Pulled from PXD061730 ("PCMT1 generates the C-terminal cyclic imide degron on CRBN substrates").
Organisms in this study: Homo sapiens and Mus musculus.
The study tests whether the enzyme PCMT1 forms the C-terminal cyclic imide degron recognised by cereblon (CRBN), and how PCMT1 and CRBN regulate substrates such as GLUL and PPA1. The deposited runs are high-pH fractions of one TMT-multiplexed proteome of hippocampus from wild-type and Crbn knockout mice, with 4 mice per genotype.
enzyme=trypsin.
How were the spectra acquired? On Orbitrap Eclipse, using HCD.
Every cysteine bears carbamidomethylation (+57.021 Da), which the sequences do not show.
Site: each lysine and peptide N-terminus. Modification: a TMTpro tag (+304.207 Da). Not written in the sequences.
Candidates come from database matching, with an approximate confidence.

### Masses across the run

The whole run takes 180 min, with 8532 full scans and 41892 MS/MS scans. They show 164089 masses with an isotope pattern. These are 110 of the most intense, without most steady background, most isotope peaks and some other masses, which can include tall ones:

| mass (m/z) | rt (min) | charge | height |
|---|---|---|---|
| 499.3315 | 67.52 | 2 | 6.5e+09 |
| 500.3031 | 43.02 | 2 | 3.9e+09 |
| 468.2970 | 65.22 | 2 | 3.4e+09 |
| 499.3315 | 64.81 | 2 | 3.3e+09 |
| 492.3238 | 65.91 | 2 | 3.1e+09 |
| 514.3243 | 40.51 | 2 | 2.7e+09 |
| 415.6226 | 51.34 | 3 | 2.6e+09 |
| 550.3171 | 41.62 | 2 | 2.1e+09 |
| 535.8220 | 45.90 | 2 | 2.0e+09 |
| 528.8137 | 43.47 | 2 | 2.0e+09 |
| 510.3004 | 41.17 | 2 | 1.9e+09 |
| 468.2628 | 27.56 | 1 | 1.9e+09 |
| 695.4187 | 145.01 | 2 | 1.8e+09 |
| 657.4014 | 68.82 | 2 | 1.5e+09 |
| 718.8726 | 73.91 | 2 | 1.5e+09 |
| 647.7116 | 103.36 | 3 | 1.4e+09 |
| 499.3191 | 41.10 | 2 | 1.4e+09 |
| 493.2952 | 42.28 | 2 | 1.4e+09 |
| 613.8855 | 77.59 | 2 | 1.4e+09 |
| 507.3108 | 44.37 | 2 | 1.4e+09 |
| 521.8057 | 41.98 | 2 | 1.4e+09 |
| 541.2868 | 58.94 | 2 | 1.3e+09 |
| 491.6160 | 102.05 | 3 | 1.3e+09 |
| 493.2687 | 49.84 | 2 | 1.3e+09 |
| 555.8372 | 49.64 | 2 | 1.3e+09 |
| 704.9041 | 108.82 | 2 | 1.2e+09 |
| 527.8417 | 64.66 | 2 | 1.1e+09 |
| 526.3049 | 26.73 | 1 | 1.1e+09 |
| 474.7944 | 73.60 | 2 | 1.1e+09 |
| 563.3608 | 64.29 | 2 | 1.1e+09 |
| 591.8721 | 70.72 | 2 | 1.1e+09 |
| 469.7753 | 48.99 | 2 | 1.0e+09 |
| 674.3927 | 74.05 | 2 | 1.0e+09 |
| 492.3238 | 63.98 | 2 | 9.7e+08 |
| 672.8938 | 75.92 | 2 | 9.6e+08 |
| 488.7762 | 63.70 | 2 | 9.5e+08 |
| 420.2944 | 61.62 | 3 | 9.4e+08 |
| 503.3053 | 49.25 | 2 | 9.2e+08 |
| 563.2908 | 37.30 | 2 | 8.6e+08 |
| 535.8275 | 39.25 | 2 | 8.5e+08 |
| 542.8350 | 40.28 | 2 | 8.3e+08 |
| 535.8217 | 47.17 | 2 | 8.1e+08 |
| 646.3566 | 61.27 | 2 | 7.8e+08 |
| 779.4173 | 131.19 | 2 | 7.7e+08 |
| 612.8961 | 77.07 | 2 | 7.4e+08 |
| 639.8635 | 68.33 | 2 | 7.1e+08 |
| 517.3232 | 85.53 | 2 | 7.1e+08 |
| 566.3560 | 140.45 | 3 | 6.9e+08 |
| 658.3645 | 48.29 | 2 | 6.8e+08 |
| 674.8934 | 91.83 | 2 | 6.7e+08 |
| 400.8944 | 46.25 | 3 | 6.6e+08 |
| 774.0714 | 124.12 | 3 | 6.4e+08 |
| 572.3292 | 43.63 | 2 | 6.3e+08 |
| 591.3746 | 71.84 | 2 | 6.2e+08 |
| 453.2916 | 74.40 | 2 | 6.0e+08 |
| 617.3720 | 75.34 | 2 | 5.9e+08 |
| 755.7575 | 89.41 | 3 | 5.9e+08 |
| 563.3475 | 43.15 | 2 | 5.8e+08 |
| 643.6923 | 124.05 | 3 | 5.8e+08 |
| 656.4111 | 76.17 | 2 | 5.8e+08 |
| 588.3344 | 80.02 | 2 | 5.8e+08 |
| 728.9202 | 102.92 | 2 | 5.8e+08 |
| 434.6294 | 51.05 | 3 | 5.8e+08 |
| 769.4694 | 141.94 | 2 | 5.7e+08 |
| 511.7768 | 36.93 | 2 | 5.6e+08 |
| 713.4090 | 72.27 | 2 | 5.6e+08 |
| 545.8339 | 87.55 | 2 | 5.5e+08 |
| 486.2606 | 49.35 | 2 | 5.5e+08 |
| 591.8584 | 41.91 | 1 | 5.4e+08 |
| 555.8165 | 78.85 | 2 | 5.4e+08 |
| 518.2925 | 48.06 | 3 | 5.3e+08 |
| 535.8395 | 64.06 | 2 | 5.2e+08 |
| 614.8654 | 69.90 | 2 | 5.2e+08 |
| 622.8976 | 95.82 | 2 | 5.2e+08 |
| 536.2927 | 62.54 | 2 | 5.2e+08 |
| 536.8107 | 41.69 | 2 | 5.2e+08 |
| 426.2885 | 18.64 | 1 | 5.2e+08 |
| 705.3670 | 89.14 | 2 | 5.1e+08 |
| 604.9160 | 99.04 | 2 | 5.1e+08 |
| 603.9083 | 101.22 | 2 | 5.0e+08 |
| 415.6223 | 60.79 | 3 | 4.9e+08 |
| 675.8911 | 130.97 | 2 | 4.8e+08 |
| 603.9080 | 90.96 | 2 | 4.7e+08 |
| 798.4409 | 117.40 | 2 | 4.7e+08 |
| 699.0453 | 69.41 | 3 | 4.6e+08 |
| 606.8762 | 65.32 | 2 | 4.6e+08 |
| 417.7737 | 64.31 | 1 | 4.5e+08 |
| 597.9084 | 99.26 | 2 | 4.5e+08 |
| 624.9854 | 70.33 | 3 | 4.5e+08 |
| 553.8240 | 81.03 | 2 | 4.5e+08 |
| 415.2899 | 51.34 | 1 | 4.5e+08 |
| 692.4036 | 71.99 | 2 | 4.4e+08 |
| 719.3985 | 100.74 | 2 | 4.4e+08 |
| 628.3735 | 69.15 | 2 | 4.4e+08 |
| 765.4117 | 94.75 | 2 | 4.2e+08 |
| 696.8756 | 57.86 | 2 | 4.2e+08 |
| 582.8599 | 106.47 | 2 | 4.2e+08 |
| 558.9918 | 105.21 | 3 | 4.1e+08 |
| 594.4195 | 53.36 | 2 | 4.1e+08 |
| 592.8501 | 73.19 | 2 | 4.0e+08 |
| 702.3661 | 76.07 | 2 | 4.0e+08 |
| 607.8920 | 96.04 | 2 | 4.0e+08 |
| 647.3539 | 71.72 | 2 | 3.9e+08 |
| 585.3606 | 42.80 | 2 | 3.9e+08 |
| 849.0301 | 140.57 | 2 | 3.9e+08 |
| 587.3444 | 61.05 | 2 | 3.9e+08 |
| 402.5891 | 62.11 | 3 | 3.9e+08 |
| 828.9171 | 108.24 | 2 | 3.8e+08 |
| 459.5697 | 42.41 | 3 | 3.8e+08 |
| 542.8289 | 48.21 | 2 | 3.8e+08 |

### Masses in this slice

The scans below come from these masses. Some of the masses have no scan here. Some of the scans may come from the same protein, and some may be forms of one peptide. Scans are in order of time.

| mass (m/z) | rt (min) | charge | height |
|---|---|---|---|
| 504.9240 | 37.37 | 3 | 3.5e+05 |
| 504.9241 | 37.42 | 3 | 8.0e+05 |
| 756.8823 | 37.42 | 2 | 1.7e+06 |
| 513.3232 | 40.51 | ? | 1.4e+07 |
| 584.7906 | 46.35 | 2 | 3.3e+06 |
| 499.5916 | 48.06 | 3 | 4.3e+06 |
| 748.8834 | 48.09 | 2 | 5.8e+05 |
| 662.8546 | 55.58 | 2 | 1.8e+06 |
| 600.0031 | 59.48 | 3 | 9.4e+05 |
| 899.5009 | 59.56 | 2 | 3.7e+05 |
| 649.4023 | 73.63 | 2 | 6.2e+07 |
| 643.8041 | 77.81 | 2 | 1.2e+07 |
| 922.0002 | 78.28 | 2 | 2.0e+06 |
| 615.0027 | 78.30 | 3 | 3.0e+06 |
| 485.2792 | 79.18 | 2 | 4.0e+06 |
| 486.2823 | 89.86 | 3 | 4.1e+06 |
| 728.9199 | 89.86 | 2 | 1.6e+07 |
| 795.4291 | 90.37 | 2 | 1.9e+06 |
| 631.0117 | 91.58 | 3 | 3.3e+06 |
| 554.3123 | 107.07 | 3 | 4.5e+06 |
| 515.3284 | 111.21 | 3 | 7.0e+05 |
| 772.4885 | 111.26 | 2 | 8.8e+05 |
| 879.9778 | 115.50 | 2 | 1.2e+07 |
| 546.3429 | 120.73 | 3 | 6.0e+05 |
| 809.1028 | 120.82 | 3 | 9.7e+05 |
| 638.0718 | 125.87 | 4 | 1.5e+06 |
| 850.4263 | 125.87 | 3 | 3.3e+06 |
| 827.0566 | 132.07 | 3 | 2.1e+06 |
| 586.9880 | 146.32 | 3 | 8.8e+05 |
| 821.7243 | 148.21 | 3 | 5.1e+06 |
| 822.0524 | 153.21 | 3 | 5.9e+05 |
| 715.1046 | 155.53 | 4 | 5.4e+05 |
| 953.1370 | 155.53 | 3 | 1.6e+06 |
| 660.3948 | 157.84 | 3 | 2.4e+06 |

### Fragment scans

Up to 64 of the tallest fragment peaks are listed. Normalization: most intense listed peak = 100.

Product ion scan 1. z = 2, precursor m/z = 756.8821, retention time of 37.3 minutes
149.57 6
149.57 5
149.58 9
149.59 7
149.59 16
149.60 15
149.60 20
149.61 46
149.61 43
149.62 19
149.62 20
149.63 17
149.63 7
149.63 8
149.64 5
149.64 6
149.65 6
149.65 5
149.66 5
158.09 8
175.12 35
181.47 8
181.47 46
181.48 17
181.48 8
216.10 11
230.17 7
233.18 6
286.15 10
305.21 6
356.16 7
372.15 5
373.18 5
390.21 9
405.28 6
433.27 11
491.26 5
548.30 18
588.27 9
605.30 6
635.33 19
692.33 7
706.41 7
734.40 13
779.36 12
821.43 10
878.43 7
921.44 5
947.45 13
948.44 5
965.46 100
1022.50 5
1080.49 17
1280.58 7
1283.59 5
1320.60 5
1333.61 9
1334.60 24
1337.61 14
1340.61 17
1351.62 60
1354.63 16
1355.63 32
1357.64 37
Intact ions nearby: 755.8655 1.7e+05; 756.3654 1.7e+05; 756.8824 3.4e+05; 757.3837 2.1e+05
Putative peptide: QN(deam)SVSSNTSQR [99%]
Protein: Target of Myb1 membrane trafficking protein (Tom1, O88746)
Assignments: 158.09 is y1-NH3; 175.12 is y1; 286.15 is y2-NH3; 305.21 is whole tag; 373.18 is y3-NH3; 390.21 is y3; 405.28 is a1; 433.27 is b1; 491.26 is y4; 548.30 is b2; 588.27 is y5-NH3; 605.30 is y5; 635.33 is b3; 692.33 is y6; 706.41 is a4; 734.40 is b4; 779.36 is y7; 821.43 is b5; 878.43 is y8; 947.45 is y9-H2O; 948.44 is y9-NH3; 965.46 is y9; 1022.50 is b7; 1080.49 is y10

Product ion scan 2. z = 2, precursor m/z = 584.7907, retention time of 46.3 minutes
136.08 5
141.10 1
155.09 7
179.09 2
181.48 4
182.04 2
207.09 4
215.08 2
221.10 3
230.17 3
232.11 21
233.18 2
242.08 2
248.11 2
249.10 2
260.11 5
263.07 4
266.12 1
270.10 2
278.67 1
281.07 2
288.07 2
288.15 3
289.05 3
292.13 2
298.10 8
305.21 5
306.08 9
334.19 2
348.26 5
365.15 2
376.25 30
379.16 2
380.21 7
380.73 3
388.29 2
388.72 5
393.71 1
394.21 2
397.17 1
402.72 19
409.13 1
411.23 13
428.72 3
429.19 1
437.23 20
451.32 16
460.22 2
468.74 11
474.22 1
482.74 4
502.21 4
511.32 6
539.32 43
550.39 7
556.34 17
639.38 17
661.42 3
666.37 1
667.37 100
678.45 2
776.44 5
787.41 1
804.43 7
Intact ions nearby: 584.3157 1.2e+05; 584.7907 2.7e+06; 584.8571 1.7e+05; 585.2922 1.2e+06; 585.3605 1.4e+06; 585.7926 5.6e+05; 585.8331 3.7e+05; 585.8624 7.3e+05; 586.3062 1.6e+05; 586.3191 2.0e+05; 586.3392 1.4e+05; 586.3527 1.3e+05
Putative peptide: AYQHCVS [85%] or something unlisted [15%]
Protein: MICOS complex subunit Mic25 (Chchd6, Q91VN4)
Assignments: 136.08 is Imm-Y; 232.11 is CV-CO internal; 260.11 is CV internal; 266.12 is QH internal; 270.10 is HC-CO internal; 292.13 is YQ internal; 298.10 is HC internal; 305.21 is whole tag; 348.26 is a1; 365.15 is y3; 376.25 is b1; 393.71 is b4-H2O++; 394.21 is b4-NH3++; 397.17 is y6++; 402.72 is b4++; 429.19 is YQH internal; 474.22 is b5-NH3++; 482.74 is b5++; 502.21 is y4; 511.32 is a2; 539.32 is b2; 639.38 is a3; 667.37 is b3; 776.44 is a4; 787.41 is b4-NH3; 804.43 is b4

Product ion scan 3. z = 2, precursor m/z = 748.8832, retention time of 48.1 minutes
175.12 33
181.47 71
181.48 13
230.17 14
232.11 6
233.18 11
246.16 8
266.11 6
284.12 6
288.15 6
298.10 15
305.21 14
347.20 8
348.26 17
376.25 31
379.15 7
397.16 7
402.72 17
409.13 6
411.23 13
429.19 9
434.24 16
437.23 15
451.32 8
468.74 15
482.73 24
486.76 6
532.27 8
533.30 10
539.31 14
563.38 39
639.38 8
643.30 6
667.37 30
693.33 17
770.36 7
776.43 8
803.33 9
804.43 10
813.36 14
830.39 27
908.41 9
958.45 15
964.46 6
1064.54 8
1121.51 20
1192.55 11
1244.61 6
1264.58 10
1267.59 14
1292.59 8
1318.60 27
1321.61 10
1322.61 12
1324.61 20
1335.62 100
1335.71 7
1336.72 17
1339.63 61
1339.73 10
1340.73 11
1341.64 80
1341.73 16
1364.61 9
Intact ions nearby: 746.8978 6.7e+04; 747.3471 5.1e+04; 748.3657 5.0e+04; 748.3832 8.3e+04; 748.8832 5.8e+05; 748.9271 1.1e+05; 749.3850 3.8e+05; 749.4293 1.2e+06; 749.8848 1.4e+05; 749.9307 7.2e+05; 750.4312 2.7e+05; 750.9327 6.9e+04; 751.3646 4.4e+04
Against scan 2, this peptide measures about 328.18 Da heavier. The peaks in common include that scan's b1, b2, b3, b4 and b5++. Shifted by that mass: scan 2's y3 to 693.33 (y6 here), y4 to 830.39 (y7 here).
Putative peptide: AYQHCVSTAR [99%]
Protein: MICOS complex subunit Mic25 (Chchd6, Q91VN4)
Assignments: 175.12 is y1; 246.16 is y2; 305.21 is whole tag; 347.20 is y3; 348.26 is a1; 376.25 is b1; 397.16 is HCV internal; 429.19 is YQH internal; 434.24 is y4; 482.73 is b5++; 532.27 is b6++; 533.30 is y5; 539.31 is b2; 639.38 is a3; 667.37 is b3; 693.33 is y6; 776.43 is a4; 804.43 is b4; 813.36 is y7-NH3; 830.39 is y7; 958.45 is y8; 964.46 is b5; 1121.51 is y9

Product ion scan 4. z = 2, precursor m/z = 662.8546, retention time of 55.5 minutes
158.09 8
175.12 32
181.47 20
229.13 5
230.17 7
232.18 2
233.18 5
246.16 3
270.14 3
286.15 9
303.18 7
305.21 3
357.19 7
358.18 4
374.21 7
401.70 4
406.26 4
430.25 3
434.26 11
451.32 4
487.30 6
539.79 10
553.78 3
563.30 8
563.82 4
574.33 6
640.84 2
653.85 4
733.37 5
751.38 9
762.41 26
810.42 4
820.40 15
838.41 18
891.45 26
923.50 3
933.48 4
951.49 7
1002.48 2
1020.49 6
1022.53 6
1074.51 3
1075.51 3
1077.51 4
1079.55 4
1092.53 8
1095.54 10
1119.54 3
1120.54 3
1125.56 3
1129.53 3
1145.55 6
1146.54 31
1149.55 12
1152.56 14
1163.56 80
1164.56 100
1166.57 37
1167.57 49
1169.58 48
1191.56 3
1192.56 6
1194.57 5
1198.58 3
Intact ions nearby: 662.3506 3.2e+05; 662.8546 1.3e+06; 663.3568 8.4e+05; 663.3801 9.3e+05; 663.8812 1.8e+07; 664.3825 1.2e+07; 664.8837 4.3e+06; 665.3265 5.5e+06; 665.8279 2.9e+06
Putative peptide: EETSSLAGAR [99%]
Protein: Bromo adjacent homology domain-containing 1 protein (Bahd1, Q497V6)
Assignments: 158.09 is y1-NH3; 175.12 is y1; 229.13 is y2-NH3; 246.16 is y2; 286.15 is y3-NH3; 303.18 is y3; 305.21 is whole tag; 357.19 is y4-NH3; 374.21 is y4; 406.26 is a1; 434.26 is b1; 487.30 is y5; 563.30 is b2; 574.33 is y6; 653.85 is prec-H2O++; 733.37 is b4-H2O; 751.38 is b4; 762.41 is y8; 810.42 is a5; 820.40 is b5-H2O; 838.41 is b5; 891.45 is y9; 923.50 is a6; 933.48 is b6-H2O; 951.49 is b6; 1022.53 is b7; 1079.55 is b8

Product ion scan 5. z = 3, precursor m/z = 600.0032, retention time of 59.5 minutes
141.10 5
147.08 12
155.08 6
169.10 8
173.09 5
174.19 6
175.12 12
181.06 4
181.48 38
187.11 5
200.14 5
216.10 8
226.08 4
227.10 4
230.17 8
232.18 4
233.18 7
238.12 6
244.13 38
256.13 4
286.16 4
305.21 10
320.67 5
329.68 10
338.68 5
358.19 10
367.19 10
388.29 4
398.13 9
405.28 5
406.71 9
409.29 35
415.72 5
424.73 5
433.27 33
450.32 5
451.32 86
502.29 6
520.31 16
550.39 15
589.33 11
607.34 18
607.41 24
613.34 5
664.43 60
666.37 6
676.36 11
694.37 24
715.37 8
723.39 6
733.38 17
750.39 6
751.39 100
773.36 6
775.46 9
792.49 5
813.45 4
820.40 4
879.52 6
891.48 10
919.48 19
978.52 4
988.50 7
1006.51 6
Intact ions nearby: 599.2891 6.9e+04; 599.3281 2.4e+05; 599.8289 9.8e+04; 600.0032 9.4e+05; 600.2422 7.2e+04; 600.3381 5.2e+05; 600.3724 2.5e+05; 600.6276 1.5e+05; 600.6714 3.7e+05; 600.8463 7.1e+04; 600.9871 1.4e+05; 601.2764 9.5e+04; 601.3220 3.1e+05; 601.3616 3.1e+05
Putative peptide: QSSSGPASQGGVK [99%]
Protein: Negative elongation factor E (Nelfe, P19426)
Assignments: 141.10 is PA-CO internal; 155.08 is GP internal; 169.10 is PA internal; 216.10 is SQ internal; 238.12 is PAS-H2O internal; 256.13 is PAS internal; 305.21 is whole tag; 405.28 is a1; 433.27 is b1; 451.32 is y1; 502.29 is b2-H2O; 520.31 is b2; 550.39 is y2; 589.33 is b3-H2O; 607.34 is b3; 607.41 is y3; 664.43 is y4; 666.37 is a4; 676.36 is b4-H2O; 694.37 is b4; 723.39 is a5; 733.38 is b5-H2O; 751.39 is b5; 775.46 is y5-NH3; 792.49 is y5; 879.52 is y6; 891.48 is a7; 919.48 is b7; 978.52 is a8; 988.50 is b8-H2O; 1006.51 is b8

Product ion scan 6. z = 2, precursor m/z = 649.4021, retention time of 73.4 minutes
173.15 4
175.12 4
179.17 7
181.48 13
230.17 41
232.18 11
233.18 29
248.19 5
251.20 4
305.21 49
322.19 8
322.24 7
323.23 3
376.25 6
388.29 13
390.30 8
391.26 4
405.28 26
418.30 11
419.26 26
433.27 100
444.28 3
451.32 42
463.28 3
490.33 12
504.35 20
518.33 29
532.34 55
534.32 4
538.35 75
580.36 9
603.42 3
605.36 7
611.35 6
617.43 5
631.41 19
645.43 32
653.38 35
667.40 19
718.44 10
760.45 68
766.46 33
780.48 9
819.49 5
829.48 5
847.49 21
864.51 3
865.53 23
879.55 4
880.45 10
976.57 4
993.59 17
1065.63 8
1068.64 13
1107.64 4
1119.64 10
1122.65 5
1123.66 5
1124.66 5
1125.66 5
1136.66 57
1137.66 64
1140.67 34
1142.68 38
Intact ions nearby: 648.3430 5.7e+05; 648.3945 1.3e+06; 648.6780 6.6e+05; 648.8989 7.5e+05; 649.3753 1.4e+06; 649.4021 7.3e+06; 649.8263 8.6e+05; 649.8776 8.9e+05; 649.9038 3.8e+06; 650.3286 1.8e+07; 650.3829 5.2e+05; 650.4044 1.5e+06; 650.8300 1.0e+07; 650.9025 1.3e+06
Putative peptide: ASAALEK [90%]
Protein: RAB7A-interacting MON1-CCZ1 complex subunit 1 (Rimoc1, Q8BR90)
Assignments: 305.21 is whole tag; 376.25 is b1; 451.32 is y1; 463.28 is b2; 534.32 is b3; 580.36 is y2; 605.36 is b4; 718.44 is b5; 819.49 is a6; 829.48 is b6-H2O; 847.49 is b6

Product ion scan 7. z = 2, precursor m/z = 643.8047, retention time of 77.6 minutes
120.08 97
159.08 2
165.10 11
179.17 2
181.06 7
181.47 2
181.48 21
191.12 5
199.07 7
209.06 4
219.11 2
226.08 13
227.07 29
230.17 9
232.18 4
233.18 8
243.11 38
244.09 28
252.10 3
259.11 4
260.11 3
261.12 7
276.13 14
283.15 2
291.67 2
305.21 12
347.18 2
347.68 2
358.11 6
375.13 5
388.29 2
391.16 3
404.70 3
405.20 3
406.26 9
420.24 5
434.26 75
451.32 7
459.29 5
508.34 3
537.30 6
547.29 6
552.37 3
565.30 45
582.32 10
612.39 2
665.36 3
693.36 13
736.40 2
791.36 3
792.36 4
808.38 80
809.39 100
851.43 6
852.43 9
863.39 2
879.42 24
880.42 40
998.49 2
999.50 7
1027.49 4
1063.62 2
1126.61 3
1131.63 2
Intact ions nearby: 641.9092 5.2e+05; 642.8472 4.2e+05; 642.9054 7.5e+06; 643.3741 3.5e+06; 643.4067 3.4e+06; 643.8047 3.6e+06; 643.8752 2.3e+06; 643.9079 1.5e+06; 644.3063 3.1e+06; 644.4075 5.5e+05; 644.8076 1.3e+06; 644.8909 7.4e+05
Putative peptide: EMQDAFQN [99%]
Protein: Sodium/potassium-transporting ATPase subunit alpha-2 (Atp1a2, Q6PIE5)
Assignments: 120.08 is Imm-F; 191.12 is AF-CO internal; 219.11 is AF internal; 243.11 is y2-H2O; 244.09 is y2-NH3; 260.11 is MQ internal; 261.12 is y2; 276.13 is FQ internal; 305.21 is whole tag; 375.13 is MQD internal; 391.16 is y3-NH3; 406.26 is a1; 434.26 is b1; 537.30 is a2; 547.29 is b2-H2O; 565.30 is b2; 665.36 is a3; 693.36 is b3; 791.36 is b4-NH3; 808.38 is b4; 851.43 is a5; 879.42 is b5

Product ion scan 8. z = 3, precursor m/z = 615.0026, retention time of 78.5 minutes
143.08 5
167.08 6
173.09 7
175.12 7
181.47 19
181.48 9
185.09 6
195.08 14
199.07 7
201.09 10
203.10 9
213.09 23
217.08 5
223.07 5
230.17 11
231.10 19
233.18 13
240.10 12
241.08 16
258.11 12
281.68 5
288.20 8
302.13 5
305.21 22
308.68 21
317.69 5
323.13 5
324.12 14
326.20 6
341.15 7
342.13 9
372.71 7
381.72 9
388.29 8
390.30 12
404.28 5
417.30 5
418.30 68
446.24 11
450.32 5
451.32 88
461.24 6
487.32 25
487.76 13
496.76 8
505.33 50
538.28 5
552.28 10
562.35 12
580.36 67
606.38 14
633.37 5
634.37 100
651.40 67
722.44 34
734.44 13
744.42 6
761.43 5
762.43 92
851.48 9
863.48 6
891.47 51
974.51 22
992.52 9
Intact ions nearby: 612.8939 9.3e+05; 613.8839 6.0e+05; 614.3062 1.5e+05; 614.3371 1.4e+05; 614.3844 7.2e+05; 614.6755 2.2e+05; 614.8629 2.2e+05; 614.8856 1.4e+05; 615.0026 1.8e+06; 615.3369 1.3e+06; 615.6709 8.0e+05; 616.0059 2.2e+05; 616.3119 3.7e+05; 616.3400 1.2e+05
Putative peptide: LSEQETEAAEK [99%]
Protein: Neuronal vesicle trafficking-associated protein 1 (Nsg1, Q62092)
Assignments: 143.08 is AA internal; 173.09 is EA-CO internal; 199.07 is SE-H2O internal; 201.09 is EA internal; 203.10 is ET-CO internal; 213.09 is ET-H2O internal; 217.08 is SE internal; 231.10 is ET internal; 240.10 is EQ-H2O internal; 258.11 is EQ internal; 281.68 is y2-H2O++; 302.13 is TEA internal; 305.21 is whole tag; 317.69 is y3-NH3++; 326.20 is y3++; 390.30 is a1; 418.30 is b1; 451.32 is y1; 487.32 is b2-H2O; 505.33 is b2; 562.35 is y2-H2O; 580.36 is y2; 606.38 is a3; 634.37 is b3; 651.40 is y3; 722.44 is y4; 734.44 is a4; 744.42 is b4-H2O; 762.43 is b4; 851.48 is y5; 863.48 is a5; 891.47 is b5; 974.51 is b6-H2O; 992.52 is b6

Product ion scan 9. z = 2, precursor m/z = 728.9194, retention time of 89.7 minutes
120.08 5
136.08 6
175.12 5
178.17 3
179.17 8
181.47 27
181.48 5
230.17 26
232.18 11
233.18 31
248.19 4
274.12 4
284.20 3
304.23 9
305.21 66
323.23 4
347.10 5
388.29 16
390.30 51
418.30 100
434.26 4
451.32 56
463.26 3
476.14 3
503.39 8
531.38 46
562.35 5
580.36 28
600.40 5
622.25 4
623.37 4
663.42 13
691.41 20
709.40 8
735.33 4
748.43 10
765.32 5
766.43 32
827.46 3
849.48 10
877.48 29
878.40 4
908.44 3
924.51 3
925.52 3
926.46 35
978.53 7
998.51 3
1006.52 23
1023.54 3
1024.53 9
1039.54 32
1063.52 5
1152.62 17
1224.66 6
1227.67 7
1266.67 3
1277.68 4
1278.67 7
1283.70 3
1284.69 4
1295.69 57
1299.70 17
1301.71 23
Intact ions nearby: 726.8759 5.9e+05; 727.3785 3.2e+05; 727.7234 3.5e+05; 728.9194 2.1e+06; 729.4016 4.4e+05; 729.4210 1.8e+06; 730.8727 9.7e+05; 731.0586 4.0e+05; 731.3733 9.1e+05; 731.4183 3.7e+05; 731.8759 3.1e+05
Putative peptide: LLCGEEK [99%]
Protein: RAB7A-interacting MON1-CCZ1 complex subunit 1 (Rimoc1, Q8BR90)
Assignments: 274.12 is LC internal; 305.21 is whole tag; 347.10 is CGE internal; 390.30 is a1; 418.30 is b1; 451.32 is y1; 476.14 is CGEE internal; 503.39 is a2; 531.38 is b2; 562.35 is y2-H2O; 580.36 is y2; 663.42 is a3; 691.41 is b3; 709.40 is y3; 748.43 is b4; 766.43 is y4; 849.48 is a5; 877.48 is b5; 908.44 is y5-H2O; 926.46 is y5; 978.53 is a6; 1006.52 is b6; 1039.54 is y6

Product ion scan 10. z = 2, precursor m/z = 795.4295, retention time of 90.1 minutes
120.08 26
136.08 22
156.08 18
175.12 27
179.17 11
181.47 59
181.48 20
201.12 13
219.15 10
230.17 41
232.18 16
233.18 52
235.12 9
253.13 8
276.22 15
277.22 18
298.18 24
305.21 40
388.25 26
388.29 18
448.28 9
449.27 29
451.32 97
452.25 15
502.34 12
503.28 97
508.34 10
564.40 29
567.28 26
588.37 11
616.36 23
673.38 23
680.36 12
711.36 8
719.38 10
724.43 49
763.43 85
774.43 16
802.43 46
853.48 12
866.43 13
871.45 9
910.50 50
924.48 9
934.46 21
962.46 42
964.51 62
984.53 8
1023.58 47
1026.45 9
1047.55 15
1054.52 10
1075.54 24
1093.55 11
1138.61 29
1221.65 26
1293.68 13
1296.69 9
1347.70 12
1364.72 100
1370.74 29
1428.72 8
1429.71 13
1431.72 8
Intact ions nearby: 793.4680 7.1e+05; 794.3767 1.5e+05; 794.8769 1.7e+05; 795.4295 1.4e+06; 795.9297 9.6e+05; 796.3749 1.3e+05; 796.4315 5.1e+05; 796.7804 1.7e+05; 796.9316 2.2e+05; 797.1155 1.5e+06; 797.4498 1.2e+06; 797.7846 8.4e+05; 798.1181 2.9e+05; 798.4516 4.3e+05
Putative peptide: M(ox)DLGECLK [99%]
Protein: Putative RNA-binding protein Luc7-like 2 (Luc7l2, Q7TNC4)
Assignments: 305.21 is whole tag; 451.32 is y1; 452.25 is b1; 503.28 is b2-CH4SO; 564.40 is y2; 567.28 is b2; 616.36 is b3-CH4SO; 673.38 is b4-CH4SO; 680.36 is b3; 719.38 is b4-H2O; 724.43 is y3; 763.43 is prec-CH4SO++; 802.43 is b5-CH4SO; 853.48 is y4; 866.43 is b5; 910.50 is y5; 962.46 is b6-CH4SO; 1023.58 is y6; 1026.45 is b6; 1075.54 is b7-CH4SO; 1138.61 is y7

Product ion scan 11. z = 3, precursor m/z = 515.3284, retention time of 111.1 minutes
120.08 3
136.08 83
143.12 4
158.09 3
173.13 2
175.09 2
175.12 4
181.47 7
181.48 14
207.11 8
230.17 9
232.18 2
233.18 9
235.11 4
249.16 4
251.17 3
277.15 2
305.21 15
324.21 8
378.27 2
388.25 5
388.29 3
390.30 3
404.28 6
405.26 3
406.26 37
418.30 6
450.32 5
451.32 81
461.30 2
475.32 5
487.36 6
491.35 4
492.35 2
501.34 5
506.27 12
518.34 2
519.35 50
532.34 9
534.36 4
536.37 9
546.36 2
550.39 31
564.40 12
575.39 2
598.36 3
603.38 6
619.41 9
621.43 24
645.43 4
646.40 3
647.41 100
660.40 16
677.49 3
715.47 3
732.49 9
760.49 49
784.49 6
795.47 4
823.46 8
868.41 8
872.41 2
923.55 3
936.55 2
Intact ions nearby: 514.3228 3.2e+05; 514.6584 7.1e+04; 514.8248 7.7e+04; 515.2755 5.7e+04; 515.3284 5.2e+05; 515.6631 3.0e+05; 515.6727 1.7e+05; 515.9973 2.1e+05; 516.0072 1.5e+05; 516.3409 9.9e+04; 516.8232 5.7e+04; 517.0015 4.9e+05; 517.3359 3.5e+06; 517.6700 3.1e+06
Putative peptide: TIQLYAVK [99%]
Protein: Conserved oligomeric Golgi complex subunit 5 (Cog5, Q8C0L8)
Assignments: 136.08 is Imm-Y; 207.11 is YA-CO internal; 235.11 is YA internal; 249.16 is LY-CO internal; 277.15 is LY internal; 305.21 is whole tag; 378.27 is a1; 406.26 is b1; 451.32 is y1; 491.35 is a2; 501.34 is b2-H2O; 519.35 is b2; 550.39 is y2; 619.41 is a3; 621.43 is y3; 647.41 is b3; 732.49 is a4; 760.49 is b4; 784.49 is y4; 923.55 is b5

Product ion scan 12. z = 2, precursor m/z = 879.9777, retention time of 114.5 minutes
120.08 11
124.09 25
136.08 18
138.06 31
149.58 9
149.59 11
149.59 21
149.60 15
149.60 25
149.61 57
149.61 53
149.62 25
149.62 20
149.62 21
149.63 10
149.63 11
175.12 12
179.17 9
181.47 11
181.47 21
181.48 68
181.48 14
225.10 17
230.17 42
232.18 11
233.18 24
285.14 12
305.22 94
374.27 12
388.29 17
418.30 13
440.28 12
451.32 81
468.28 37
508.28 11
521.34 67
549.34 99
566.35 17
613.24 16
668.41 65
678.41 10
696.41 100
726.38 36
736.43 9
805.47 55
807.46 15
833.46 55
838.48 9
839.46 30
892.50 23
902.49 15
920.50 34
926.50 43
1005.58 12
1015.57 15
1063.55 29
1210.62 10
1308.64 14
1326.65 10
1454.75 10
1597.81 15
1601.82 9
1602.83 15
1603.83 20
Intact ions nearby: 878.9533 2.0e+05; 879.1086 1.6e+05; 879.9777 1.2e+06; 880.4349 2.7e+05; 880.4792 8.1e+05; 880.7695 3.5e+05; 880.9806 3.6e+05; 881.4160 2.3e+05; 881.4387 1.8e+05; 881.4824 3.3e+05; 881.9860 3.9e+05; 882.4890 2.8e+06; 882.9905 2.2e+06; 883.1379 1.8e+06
Putative peptide: PFFHSLCDK [99%]
Protein: Thioredoxin (Txn, P10639)
Assignments: 120.08 is Imm-F; 225.10 is HS internal; 285.14 is FH internal; 305.22 is whole tag; 374.27 is a1; 451.32 is y1; 521.34 is a2; 549.34 is b2; 566.35 is y2; 668.41 is a3; 696.41 is b3; 726.38 is y3; 805.47 is a4; 833.46 is b4; 839.46 is y4; 892.50 is a5; 902.49 is b5-H2O; 920.50 is b5; 926.50 is y5; 1015.57 is b6-H2O; 1063.55 is y6; 1210.62 is y7; 1308.64 is b8

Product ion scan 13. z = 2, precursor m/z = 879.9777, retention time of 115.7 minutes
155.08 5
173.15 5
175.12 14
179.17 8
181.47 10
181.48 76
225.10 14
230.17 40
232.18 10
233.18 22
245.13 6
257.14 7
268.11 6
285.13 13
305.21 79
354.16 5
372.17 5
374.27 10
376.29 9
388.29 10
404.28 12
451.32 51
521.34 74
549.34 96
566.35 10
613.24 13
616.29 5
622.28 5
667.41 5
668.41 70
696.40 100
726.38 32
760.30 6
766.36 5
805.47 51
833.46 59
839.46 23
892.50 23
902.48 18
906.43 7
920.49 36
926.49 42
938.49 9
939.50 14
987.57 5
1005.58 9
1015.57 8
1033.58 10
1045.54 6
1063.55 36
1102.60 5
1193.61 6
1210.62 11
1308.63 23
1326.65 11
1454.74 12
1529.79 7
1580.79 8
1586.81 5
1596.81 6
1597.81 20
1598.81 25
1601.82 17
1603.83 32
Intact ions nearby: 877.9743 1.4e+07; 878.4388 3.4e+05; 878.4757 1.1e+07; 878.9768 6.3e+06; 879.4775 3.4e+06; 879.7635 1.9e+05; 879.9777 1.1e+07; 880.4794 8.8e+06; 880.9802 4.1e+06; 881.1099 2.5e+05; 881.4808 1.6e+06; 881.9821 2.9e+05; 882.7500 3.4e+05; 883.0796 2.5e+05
The same precursor as scan 12. Recurring here: scan 12's b8, y1, y2, y3, y4, y5, y6 and y7.
Putative peptide: PFFHSLCDK [99%]
Protein: Thioredoxin (Txn, P10639)
Assignments: 225.10 is HS internal; 257.14 is FH-CO internal; 285.13 is FH internal; 305.21 is whole tag; 354.16 is FHS-H2O internal; 372.17 is FHS internal; 374.27 is a1; 451.32 is y1; 521.34 is a2; 549.34 is b2; 566.35 is y2; 668.41 is a3; 696.40 is b3; 726.38 is y3; 805.47 is a4; 833.46 is b4; 839.46 is y4; 892.50 is a5; 902.48 is b5-H2O; 920.49 is b5; 926.49 is y5; 1005.58 is a6; 1015.57 is b6-H2O; 1033.58 is b6; 1045.54 is y6-H2O; 1063.55 is y6; 1193.61 is b7; 1210.62 is y7; 1308.63 is b8

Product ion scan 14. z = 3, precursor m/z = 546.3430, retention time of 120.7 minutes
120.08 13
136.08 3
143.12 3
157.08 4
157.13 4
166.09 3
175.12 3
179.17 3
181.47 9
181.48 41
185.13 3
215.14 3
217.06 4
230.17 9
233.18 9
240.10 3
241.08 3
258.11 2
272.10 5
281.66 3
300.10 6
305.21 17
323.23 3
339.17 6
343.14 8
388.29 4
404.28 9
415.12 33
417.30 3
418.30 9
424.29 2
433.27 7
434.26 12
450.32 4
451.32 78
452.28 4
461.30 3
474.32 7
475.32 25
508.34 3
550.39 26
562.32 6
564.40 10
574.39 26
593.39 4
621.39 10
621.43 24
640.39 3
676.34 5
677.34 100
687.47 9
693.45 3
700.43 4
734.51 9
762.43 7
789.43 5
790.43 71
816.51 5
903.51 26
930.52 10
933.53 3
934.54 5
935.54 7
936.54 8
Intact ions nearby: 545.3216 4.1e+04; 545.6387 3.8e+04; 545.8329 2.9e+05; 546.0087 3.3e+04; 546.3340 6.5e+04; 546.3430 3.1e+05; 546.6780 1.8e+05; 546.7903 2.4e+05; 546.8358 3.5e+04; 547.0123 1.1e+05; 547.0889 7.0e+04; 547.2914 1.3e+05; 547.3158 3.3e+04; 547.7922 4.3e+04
Putative peptide: EQDLILAVK [99%]
Protein: Caskin-2 (Caskin2, Q8VHK1)
Assignments: 157.13 is LA-CO internal; 185.13 is LA internal; 305.21 is whole tag; 434.26 is b1; 451.32 is y1; 550.39 is y2; 562.32 is b2; 621.43 is y3; 677.34 is b3; 734.51 is y4; 762.43 is a4; 790.43 is b4; 903.51 is b5

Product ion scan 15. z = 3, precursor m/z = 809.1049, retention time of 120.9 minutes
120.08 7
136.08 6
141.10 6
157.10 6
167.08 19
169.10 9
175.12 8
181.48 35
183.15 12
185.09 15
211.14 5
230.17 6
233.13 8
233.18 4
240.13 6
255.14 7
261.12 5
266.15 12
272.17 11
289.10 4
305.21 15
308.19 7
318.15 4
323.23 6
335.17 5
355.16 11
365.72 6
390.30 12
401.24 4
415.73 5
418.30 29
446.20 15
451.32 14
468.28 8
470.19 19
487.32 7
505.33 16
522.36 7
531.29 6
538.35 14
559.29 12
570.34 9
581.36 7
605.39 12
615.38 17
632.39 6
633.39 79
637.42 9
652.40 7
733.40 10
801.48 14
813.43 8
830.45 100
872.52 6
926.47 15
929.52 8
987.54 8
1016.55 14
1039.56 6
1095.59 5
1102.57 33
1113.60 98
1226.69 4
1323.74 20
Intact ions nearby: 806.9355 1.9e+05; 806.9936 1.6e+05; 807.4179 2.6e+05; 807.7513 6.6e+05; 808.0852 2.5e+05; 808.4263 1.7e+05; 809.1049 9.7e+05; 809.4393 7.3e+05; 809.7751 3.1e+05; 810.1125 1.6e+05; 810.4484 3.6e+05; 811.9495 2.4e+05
Putative peptide: ISQPAADDPLPSVPYGQLPR [99%]
Protein: Caskin-2 (Caskin2, Q8VHK1)
Assignments: 136.08 is Imm-Y; 141.10 is PA-CO internal; 157.10 is PS-CO internal; 167.08 is PS-H2O internal; 169.10 is PA internal; 175.12 is y1; 183.15 is PL-CO internal; 185.09 is PS internal; 211.14 is PL internal; 233.13 is PY-CO internal; 240.13 is PAA internal; 255.14 is y2-NH3; 261.12 is PY internal; 272.17 is y2; 305.21 is whole tag; 318.15 is PYG internal; 355.16 is PAAD internal; 390.30 is a1; 415.73 is y7++; 418.30 is b1; 446.20 is PYGQ internal; 470.19 is PAADD internal; 487.32 is b2-H2O; 505.33 is b2; 559.29 is PYGQL internal; 570.34 is y5; 605.39 is a3; 615.38 is b3-H2O; 633.39 is b3; 733.40 is y6; 801.48 is b5; 813.43 is y7-NH3; 830.45 is y7; 872.52 is b6; 929.52 is y8; 987.54 is b7; 1016.55 is y9; 1095.59 is y10-H2O; 1102.57 is b8; 1113.60 is y10; 1226.69 is y11; 1323.74 is y12

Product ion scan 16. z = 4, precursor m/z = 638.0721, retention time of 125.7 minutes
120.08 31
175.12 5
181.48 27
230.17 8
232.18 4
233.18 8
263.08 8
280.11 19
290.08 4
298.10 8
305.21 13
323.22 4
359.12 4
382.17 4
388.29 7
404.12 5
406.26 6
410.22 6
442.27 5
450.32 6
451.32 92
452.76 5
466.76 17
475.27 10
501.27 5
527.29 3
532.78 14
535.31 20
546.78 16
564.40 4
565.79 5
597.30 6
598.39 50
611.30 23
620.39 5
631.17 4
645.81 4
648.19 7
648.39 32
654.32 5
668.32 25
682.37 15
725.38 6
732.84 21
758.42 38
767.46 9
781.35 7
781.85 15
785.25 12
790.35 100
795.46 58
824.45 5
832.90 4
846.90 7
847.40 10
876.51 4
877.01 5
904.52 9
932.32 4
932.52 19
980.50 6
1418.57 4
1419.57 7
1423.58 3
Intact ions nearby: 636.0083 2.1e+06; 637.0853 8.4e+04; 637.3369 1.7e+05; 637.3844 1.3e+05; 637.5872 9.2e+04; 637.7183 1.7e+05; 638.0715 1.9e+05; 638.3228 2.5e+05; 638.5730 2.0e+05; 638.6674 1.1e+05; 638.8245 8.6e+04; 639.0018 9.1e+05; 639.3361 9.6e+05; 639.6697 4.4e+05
Putative peptide: TELFHCENEDLVCFK [99%]
Protein: Adenosine 5'-monophosphoramidase HINT3 (Hint3, Q9CPS6)
Assignments: 120.08 is Imm-F; 290.08 is CE internal; 298.10 is HC internal; 305.21 is whole tag; 359.12 is NED internal; 404.12 is CEN internal; 406.26 is b1; 451.32 is y1; 466.76 is b5++; 535.31 is b2; 546.78 is b6++; 598.39 is y2; 611.30 is b7++; 620.39 is a3; 648.39 is b3; 668.32 is b8++; 732.84 is b9++; 758.42 is y3; 767.46 is a4; 781.35 is b10-H2O++; 781.85 is b10-NH3++; 790.35 is b10++; 795.46 is b4; 846.90 is b11++; 847.40 is b11++ iso1; 904.52 is a5; 932.52 is b5

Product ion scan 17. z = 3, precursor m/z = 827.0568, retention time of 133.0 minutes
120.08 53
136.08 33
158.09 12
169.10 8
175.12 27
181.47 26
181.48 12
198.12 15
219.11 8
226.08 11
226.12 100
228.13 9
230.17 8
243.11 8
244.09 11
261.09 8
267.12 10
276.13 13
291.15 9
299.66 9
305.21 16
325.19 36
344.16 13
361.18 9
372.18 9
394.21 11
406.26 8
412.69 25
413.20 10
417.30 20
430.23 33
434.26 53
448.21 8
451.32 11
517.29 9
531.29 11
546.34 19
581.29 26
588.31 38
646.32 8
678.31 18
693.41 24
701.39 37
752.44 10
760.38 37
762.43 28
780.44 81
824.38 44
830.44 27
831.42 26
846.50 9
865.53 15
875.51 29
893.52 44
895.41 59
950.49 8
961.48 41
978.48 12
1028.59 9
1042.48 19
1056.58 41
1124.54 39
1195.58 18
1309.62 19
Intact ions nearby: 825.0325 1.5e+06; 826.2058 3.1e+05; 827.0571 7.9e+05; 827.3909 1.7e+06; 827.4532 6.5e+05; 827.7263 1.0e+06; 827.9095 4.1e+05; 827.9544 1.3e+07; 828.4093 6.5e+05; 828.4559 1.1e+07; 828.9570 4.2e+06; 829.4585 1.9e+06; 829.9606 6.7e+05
Putative peptide: EM(ox)QDAFQNAYMELGGLGER [99%]
Protein: Sodium/potassium-transporting ATPase subunit alpha-2 (Atp1a2, Q6PIE5)
Assignments: 120.08 is Imm-F; 136.08 is Imm-Y; 158.09 is y1-NH3; 175.12 is y1; 219.11 is AF internal; 228.13 is LGG internal; 243.11 is QN internal; 244.09 is QD internal; 261.09 is ME internal; 276.13 is FQ internal; 305.21 is whole tag; 344.16 is y3-NH3; 361.18 is y3; 406.26 is a1; 434.26 is b1; 517.29 is b2-CH4SO; 531.29 is y5; 581.29 is b2; 588.31 is y6; 701.39 is y7; 760.38 is b4-CH4SO; 824.38 is b4; 830.44 is y8; 831.42 is b5-CH4SO; 895.41 is b5; 961.48 is y9; 978.48 is b6-CH4SO; 1042.48 is b6; 1124.54 is y10; 1195.58 is y11; 1309.62 is y12

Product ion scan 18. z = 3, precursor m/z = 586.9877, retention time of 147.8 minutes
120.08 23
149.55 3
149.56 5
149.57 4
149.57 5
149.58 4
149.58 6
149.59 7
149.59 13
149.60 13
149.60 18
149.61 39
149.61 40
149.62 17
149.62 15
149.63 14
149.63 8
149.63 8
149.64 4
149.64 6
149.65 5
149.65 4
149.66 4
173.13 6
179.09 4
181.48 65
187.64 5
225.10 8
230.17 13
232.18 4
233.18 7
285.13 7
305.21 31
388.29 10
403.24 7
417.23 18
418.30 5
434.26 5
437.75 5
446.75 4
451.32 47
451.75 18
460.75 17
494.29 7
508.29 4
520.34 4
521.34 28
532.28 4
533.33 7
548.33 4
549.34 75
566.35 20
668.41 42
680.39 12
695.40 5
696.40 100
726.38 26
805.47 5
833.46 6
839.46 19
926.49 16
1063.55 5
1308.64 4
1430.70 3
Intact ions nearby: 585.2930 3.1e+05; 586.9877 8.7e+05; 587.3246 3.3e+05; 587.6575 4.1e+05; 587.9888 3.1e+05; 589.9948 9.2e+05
The same neutral mass as scan 12, at another charge, but 33 min later. Recurring here: that scan's b4, b8, y1, y2, y3, y4, y5 and y6.
Putative peptide: PFFHSLCDK [99%]
Protein: Thioredoxin (Txn, P10639)
Assignments: 120.08 is Imm-F; 225.10 is HS internal; 285.13 is FH internal; 305.21 is whole tag; 417.23 is b4++; 451.32 is y1; 451.75 is b5-H2O++; 460.75 is b5++; 508.29 is b6-H2O++; 521.34 is a2; 532.28 is y6++; 548.33 is y2-H2O; 549.34 is b2; 566.35 is y2; 668.41 is a3; 696.40 is b3; 726.38 is y3; 805.47 is a4; 833.46 is b4; 839.46 is y4; 926.49 is y5; 1063.55 is y6; 1308.64 is b8

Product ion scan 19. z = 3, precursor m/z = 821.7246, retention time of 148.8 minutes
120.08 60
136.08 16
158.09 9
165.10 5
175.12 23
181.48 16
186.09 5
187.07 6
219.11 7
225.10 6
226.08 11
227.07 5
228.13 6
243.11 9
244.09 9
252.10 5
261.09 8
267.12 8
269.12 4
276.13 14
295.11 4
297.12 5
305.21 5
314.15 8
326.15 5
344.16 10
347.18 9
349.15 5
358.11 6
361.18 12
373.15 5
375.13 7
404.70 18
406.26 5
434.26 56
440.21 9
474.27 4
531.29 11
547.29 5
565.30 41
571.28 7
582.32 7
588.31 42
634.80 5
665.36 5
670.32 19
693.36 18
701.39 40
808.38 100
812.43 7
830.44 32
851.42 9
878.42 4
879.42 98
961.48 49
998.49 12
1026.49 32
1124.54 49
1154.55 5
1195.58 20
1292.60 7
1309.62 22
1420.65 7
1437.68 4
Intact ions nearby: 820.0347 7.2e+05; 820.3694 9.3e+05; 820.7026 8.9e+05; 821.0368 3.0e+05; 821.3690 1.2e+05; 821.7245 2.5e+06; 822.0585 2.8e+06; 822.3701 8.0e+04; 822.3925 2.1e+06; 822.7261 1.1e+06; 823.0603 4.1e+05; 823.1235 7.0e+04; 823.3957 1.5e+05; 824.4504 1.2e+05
Against scan 17, this peptide measures about 16.00 Da lighter. Recurring here: scan 17's y5, y6, y7, y8, y9, y10, y11 and y12. Moved by the same mass: scan 17's b2 to 565.30, b4 to 808.38, b5 to 879.42, b6 to 1026.49.
Putative peptide: EMQDAFQNAYMELGGLGER [99%]
Protein: Sodium/potassium-transporting ATPase subunit alpha-2 (Atp1a2, Q6PIE5)
Assignments: 120.08 is Imm-F; 136.08 is Imm-Y; 158.09 is y1-NH3; 175.12 is y1; 186.09 is NA internal; 187.07 is DA internal; 219.11 is AF internal; 228.13 is LGG internal; 243.11 is QN internal; 244.09 is QD internal; 261.09 is ME internal; 267.12 is YM-CO internal; 276.13 is FQ internal; 295.11 is YM internal; 305.21 is whole tag; 314.15 is QNA internal; 344.16 is y3-NH3; 349.15 is NAY internal; 361.18 is y3; 375.13 is MQD internal; 406.26 is a1; 434.26 is b1; 474.27 is y4; 531.29 is y5; 547.29 is b2-H2O; 565.30 is b2; 571.28 is y6-NH3; 588.31 is y6; 665.36 is a3; 693.36 is b3; 701.39 is y7; 808.38 is b4; 812.43 is y8-H2O; 830.44 is y8; 851.42 is a5; 879.42 is b5; 961.48 is y9; 998.49 is a6; 1026.49 is b6; 1124.54 is y10; 1154.55 is b7; 1195.58 is y11; 1292.60 is y12-NH3; 1309.62 is y12; 1420.65 is y13-NH3; 1437.68 is y13

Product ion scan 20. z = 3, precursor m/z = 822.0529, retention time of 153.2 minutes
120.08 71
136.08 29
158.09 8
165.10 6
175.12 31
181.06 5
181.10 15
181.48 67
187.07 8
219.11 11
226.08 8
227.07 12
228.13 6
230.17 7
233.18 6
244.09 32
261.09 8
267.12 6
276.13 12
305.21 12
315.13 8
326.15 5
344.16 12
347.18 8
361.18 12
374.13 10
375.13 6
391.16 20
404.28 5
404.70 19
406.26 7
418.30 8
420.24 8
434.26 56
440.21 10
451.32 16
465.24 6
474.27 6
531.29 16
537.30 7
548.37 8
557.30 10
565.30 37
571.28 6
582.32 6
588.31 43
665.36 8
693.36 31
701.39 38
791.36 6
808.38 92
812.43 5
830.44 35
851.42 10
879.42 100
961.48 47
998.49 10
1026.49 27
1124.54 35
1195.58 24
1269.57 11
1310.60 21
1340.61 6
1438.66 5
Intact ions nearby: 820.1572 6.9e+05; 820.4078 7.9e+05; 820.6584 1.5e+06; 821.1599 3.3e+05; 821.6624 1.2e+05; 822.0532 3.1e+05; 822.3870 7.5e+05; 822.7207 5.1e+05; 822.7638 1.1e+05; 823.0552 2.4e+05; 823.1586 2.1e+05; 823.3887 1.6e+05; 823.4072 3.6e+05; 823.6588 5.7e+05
Compared with scan 19, the neutral mass is about 0.98 Da heavier. Shared peaks include scan 19's y4, y5, y6, y7, y8, y9, y10 and y11. Moved by the same mass: scan 19's y12 to 1310.60, y13 to 1438.66.
Putative peptide: EMQDAFQN(deam)AYMELGGLGER [98%]
Protein: Sodium/potassium-transporting ATPase subunit alpha-2 (Atp1a2, Q6PIE5)
Assignments: 120.08 is Imm-F; 136.08 is Imm-Y; 158.09 is y1-NH3; 175.12 is y1; 187.07 is DA internal; 219.11 is AF internal; 228.13 is LGG internal; 244.09 is QD internal; 261.09 is ME internal; 276.13 is FQ internal; 305.21 is whole tag; 315.13 is QDA internal; 344.16 is y3-NH3; 361.18 is y3; 375.13 is MQD internal; 391.16 is FQN(deam) internal; 406.26 is a1; 434.26 is b1; 474.27 is y4; 531.29 is y5; 537.30 is a2; 565.30 is b2; 571.28 is y6-NH3; 588.31 is y6; 665.36 is a3; 693.36 is b3; 701.39 is y7; 791.36 is b4-NH3; 808.38 is b4; 812.43 is y8-H2O; 830.44 is y8; 851.42 is a5; 879.42 is b5; 961.48 is y9; 998.49 is a6; 1026.49 is b6; 1124.54 is y10; 1195.58 is y11; 1269.57 is b8; 1310.60 is y12; 1340.61 is b9; 1438.66 is y13

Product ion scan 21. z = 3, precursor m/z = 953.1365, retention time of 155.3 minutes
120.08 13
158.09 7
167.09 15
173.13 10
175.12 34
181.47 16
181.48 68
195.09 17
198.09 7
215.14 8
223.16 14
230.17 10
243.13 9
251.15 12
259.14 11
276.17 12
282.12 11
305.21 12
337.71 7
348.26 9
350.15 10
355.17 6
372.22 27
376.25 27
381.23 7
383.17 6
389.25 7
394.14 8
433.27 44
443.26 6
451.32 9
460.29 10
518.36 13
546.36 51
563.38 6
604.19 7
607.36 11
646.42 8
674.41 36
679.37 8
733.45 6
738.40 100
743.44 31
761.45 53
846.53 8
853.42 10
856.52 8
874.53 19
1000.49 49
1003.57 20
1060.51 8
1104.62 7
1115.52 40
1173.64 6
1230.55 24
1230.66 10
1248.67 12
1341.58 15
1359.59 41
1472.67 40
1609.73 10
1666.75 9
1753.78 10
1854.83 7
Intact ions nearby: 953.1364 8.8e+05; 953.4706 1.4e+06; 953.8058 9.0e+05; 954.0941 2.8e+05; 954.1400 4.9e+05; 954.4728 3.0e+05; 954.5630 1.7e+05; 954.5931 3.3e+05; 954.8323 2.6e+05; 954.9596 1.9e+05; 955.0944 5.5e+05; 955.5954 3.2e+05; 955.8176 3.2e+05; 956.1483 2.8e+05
Putative peptide: AGLQSLETSGHLEDDFDMFALTR [99%]
Protein: Target of Myb1 membrane trafficking protein (Tom1, O88746)
Assignments: 120.08 is Imm-F; 158.09 is y1-NH3; 167.09 is GH-CO internal; 175.12 is y1; 195.09 is GH internal; 215.14 is LT internal; 223.16 is HL-CO internal; 243.13 is LE internal; 251.15 is HL internal; 259.14 is y2-NH3; 276.17 is y2; 282.12 is SGH internal; 305.21 is whole tag; 348.26 is a1; 350.15 is MFA internal; 372.22 is y3-NH3; 376.25 is b1; 383.17 is TSGH internal; 389.25 is y3; 394.14 is FDM internal; 433.27 is b2; 443.26 is y4-NH3; 460.29 is y4; 518.36 is a3; 546.36 is b3; 607.36 is y5; 646.42 is a4; 674.41 is b4; 733.45 is a5; 738.40 is y6; 743.44 is b5-H2O; 761.45 is b5; 846.53 is a6; 853.42 is y7; 856.52 is b6-H2O; 874.53 is b6; 1000.49 is y8; 1003.57 is b7; 1060.51 is b17++; 1104.62 is b8; 1115.52 is y9; 1173.64 is b9-H2O; 1230.55 is y10; 1230.66 is b10-H2O; 1248.67 is b10; 1341.58 is y11-H2O; 1359.59 is y11; 1472.67 is y12; 1609.73 is y13; 1666.75 is y14; 1753.78 is y15; 1854.83 is y16

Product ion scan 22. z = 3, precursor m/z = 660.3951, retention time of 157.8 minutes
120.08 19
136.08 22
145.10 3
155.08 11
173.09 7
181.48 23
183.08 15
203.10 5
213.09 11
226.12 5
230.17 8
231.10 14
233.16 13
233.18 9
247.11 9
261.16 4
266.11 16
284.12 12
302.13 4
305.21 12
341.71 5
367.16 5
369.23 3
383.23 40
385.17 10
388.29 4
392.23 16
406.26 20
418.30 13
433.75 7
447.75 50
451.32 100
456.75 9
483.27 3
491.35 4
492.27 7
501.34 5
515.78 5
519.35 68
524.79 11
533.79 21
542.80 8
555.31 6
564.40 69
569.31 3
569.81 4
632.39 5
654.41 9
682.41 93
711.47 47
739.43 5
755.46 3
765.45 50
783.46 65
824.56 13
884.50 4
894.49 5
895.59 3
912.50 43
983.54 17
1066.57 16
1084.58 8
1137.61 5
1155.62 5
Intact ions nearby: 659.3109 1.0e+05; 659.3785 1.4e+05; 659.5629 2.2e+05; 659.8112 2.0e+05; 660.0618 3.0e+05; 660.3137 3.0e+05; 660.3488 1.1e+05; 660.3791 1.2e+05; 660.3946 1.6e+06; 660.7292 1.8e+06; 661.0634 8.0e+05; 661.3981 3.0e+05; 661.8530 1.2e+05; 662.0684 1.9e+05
Putative peptide: TLYTEATALFIK [99%]
Protein: Acyl-coenzyme A thioesterase THEM4 (Them4, Q3UUI3)
Assignments: 120.08 is Imm-F; 136.08 is Imm-Y; 145.10 is AT-CO internal; 155.08 is AT-H2O internal; 173.09 is AT internal; 203.10 is TE-CO internal; 213.09 is TE-H2O internal; 231.10 is TE internal; 233.16 is LF-CO internal; 261.16 is LF internal; 284.12 is TEA-H2O internal; 302.13 is TEA internal; 305.21 is whole tag; 406.26 is b1; 451.32 is y1; 491.35 is a2; 501.34 is b2-H2O; 519.35 is b2; 564.40 is y2; 654.41 is a3; 682.41 is b3; 711.47 is y3; 755.46 is a4; 765.45 is b4-H2O; 783.46 is b4; 824.56 is y4; 884.50 is a5; 894.49 is b5-H2O; 895.59 is y5; 912.50 is b5; 983.54 is b6; 1066.57 is b7-H2O; 1084.58 is b7; 1137.61 is b8-H2O; 1155.62 is b8

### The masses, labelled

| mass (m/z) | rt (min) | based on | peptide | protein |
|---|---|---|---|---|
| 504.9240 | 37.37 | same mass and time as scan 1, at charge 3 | QN(deam)SVSSNTSQR | Tom1 |
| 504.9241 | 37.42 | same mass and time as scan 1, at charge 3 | QN(deam)SVSSNTSQR | Tom1 |
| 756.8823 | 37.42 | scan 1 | QN(deam)SVSSNTSQR | Tom1 |
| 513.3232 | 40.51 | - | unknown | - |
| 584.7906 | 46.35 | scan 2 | AYQHCVS | Chchd6 |
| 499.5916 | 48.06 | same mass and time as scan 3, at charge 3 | AYQHCVSTAR | Chchd6 |
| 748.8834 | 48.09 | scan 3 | AYQHCVSTAR | Chchd6 |
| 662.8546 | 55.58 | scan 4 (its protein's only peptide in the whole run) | EETSSLAGAR | Bahd1 (rests on one peptide) |
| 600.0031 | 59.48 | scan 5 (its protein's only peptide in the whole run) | QSSSGPASQGGVK | Nelfe (rests on one peptide) |
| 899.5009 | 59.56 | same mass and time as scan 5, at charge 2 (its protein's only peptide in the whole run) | QSSSGPASQGGVK | Nelfe (rests on one peptide) |
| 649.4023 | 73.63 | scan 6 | ASAALEK | Rimoc1 |
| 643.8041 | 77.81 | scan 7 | EMQDAFQN | Atp1a2 |
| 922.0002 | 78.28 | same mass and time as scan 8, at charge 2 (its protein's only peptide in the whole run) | LSEQETEAAEK | Nsg1 (rests on one peptide) |
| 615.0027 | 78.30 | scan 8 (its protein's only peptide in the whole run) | LSEQETEAAEK | Nsg1 (rests on one peptide) |
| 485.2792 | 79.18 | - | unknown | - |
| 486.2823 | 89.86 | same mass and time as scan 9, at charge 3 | LLCGEEK | Rimoc1 |
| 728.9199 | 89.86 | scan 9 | LLCGEEK | Rimoc1 |
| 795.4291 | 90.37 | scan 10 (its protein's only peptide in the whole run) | M(ox)DLGECLK | Luc7l2 (rests on one peptide) |
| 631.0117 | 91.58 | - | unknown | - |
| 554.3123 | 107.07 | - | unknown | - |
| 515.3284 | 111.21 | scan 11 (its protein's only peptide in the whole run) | TIQLYAVK | Cog5 (rests on one peptide) |
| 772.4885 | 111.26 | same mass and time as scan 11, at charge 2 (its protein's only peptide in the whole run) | TIQLYAVK | Cog5 (rests on one peptide) |
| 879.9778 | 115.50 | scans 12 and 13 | PFFHSLCDK | Txn |
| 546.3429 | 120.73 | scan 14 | EQDLILAVK | Caskin2 |
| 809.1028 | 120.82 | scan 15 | ISQPAADDPLPSVPYGQLPR | Caskin2 |
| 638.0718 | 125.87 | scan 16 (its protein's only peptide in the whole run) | TELFHCENEDLVCFK | Hint3 (rests on one peptide) |
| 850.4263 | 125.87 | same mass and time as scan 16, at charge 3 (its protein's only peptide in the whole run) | TELFHCENEDLVCFK | Hint3 (rests on one peptide) |
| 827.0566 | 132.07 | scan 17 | EM(ox)QDAFQNAYMELGGLGER | Atp1a2 |
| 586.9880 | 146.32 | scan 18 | PFFHSLCDK | Txn |
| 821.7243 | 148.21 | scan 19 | EMQDAFQNAYMELGGLGER | Atp1a2 |
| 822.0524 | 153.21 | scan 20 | EMQDAFQN(deam)AYMELGGLGER | Atp1a2 |
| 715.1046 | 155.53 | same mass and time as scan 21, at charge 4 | AGLQSLETSGHLEDDFDMFALTR | Tom1 |
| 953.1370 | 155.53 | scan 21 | AGLQSLETSGHLEDDFDMFALTR | Tom1 |
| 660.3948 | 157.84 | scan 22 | TLYTEATALFIK | Them4 |

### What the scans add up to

- Scans 1 and 21: 2 peptides of Target of Myb1 membrane trafficking protein (Tom1, O88746). These scans cover residues 178-188 and 351-373 of its 492 residues.
- Scans 2 and 3: 2 peptides of MICOS complex subunit Mic25 (Chchd6, Q91VN4). These scans cover residues 262-271 of its 273 residues.
- Scans 6 and 9: 2 peptides of RAB7A-interacting MON1-CCZ1 complex subunit 1 (Rimoc1, Q8BR90). These scans cover residues 40-46 and 49-55 of its 294 residues.
- Scans 7, 17, 19 and 20: 2 peptides of Sodium/potassium-transporting ATPase subunit alpha-2 (Atp1a2, Q6PIE5). These scans cover residues 530-548 of its 1020 residues.
- Scans 14 and 15: 2 peptides of Caskin-2 (Caskin2, Q8VHK1). These scans cover residues 4-12 and 370-389 of its 1201 residues.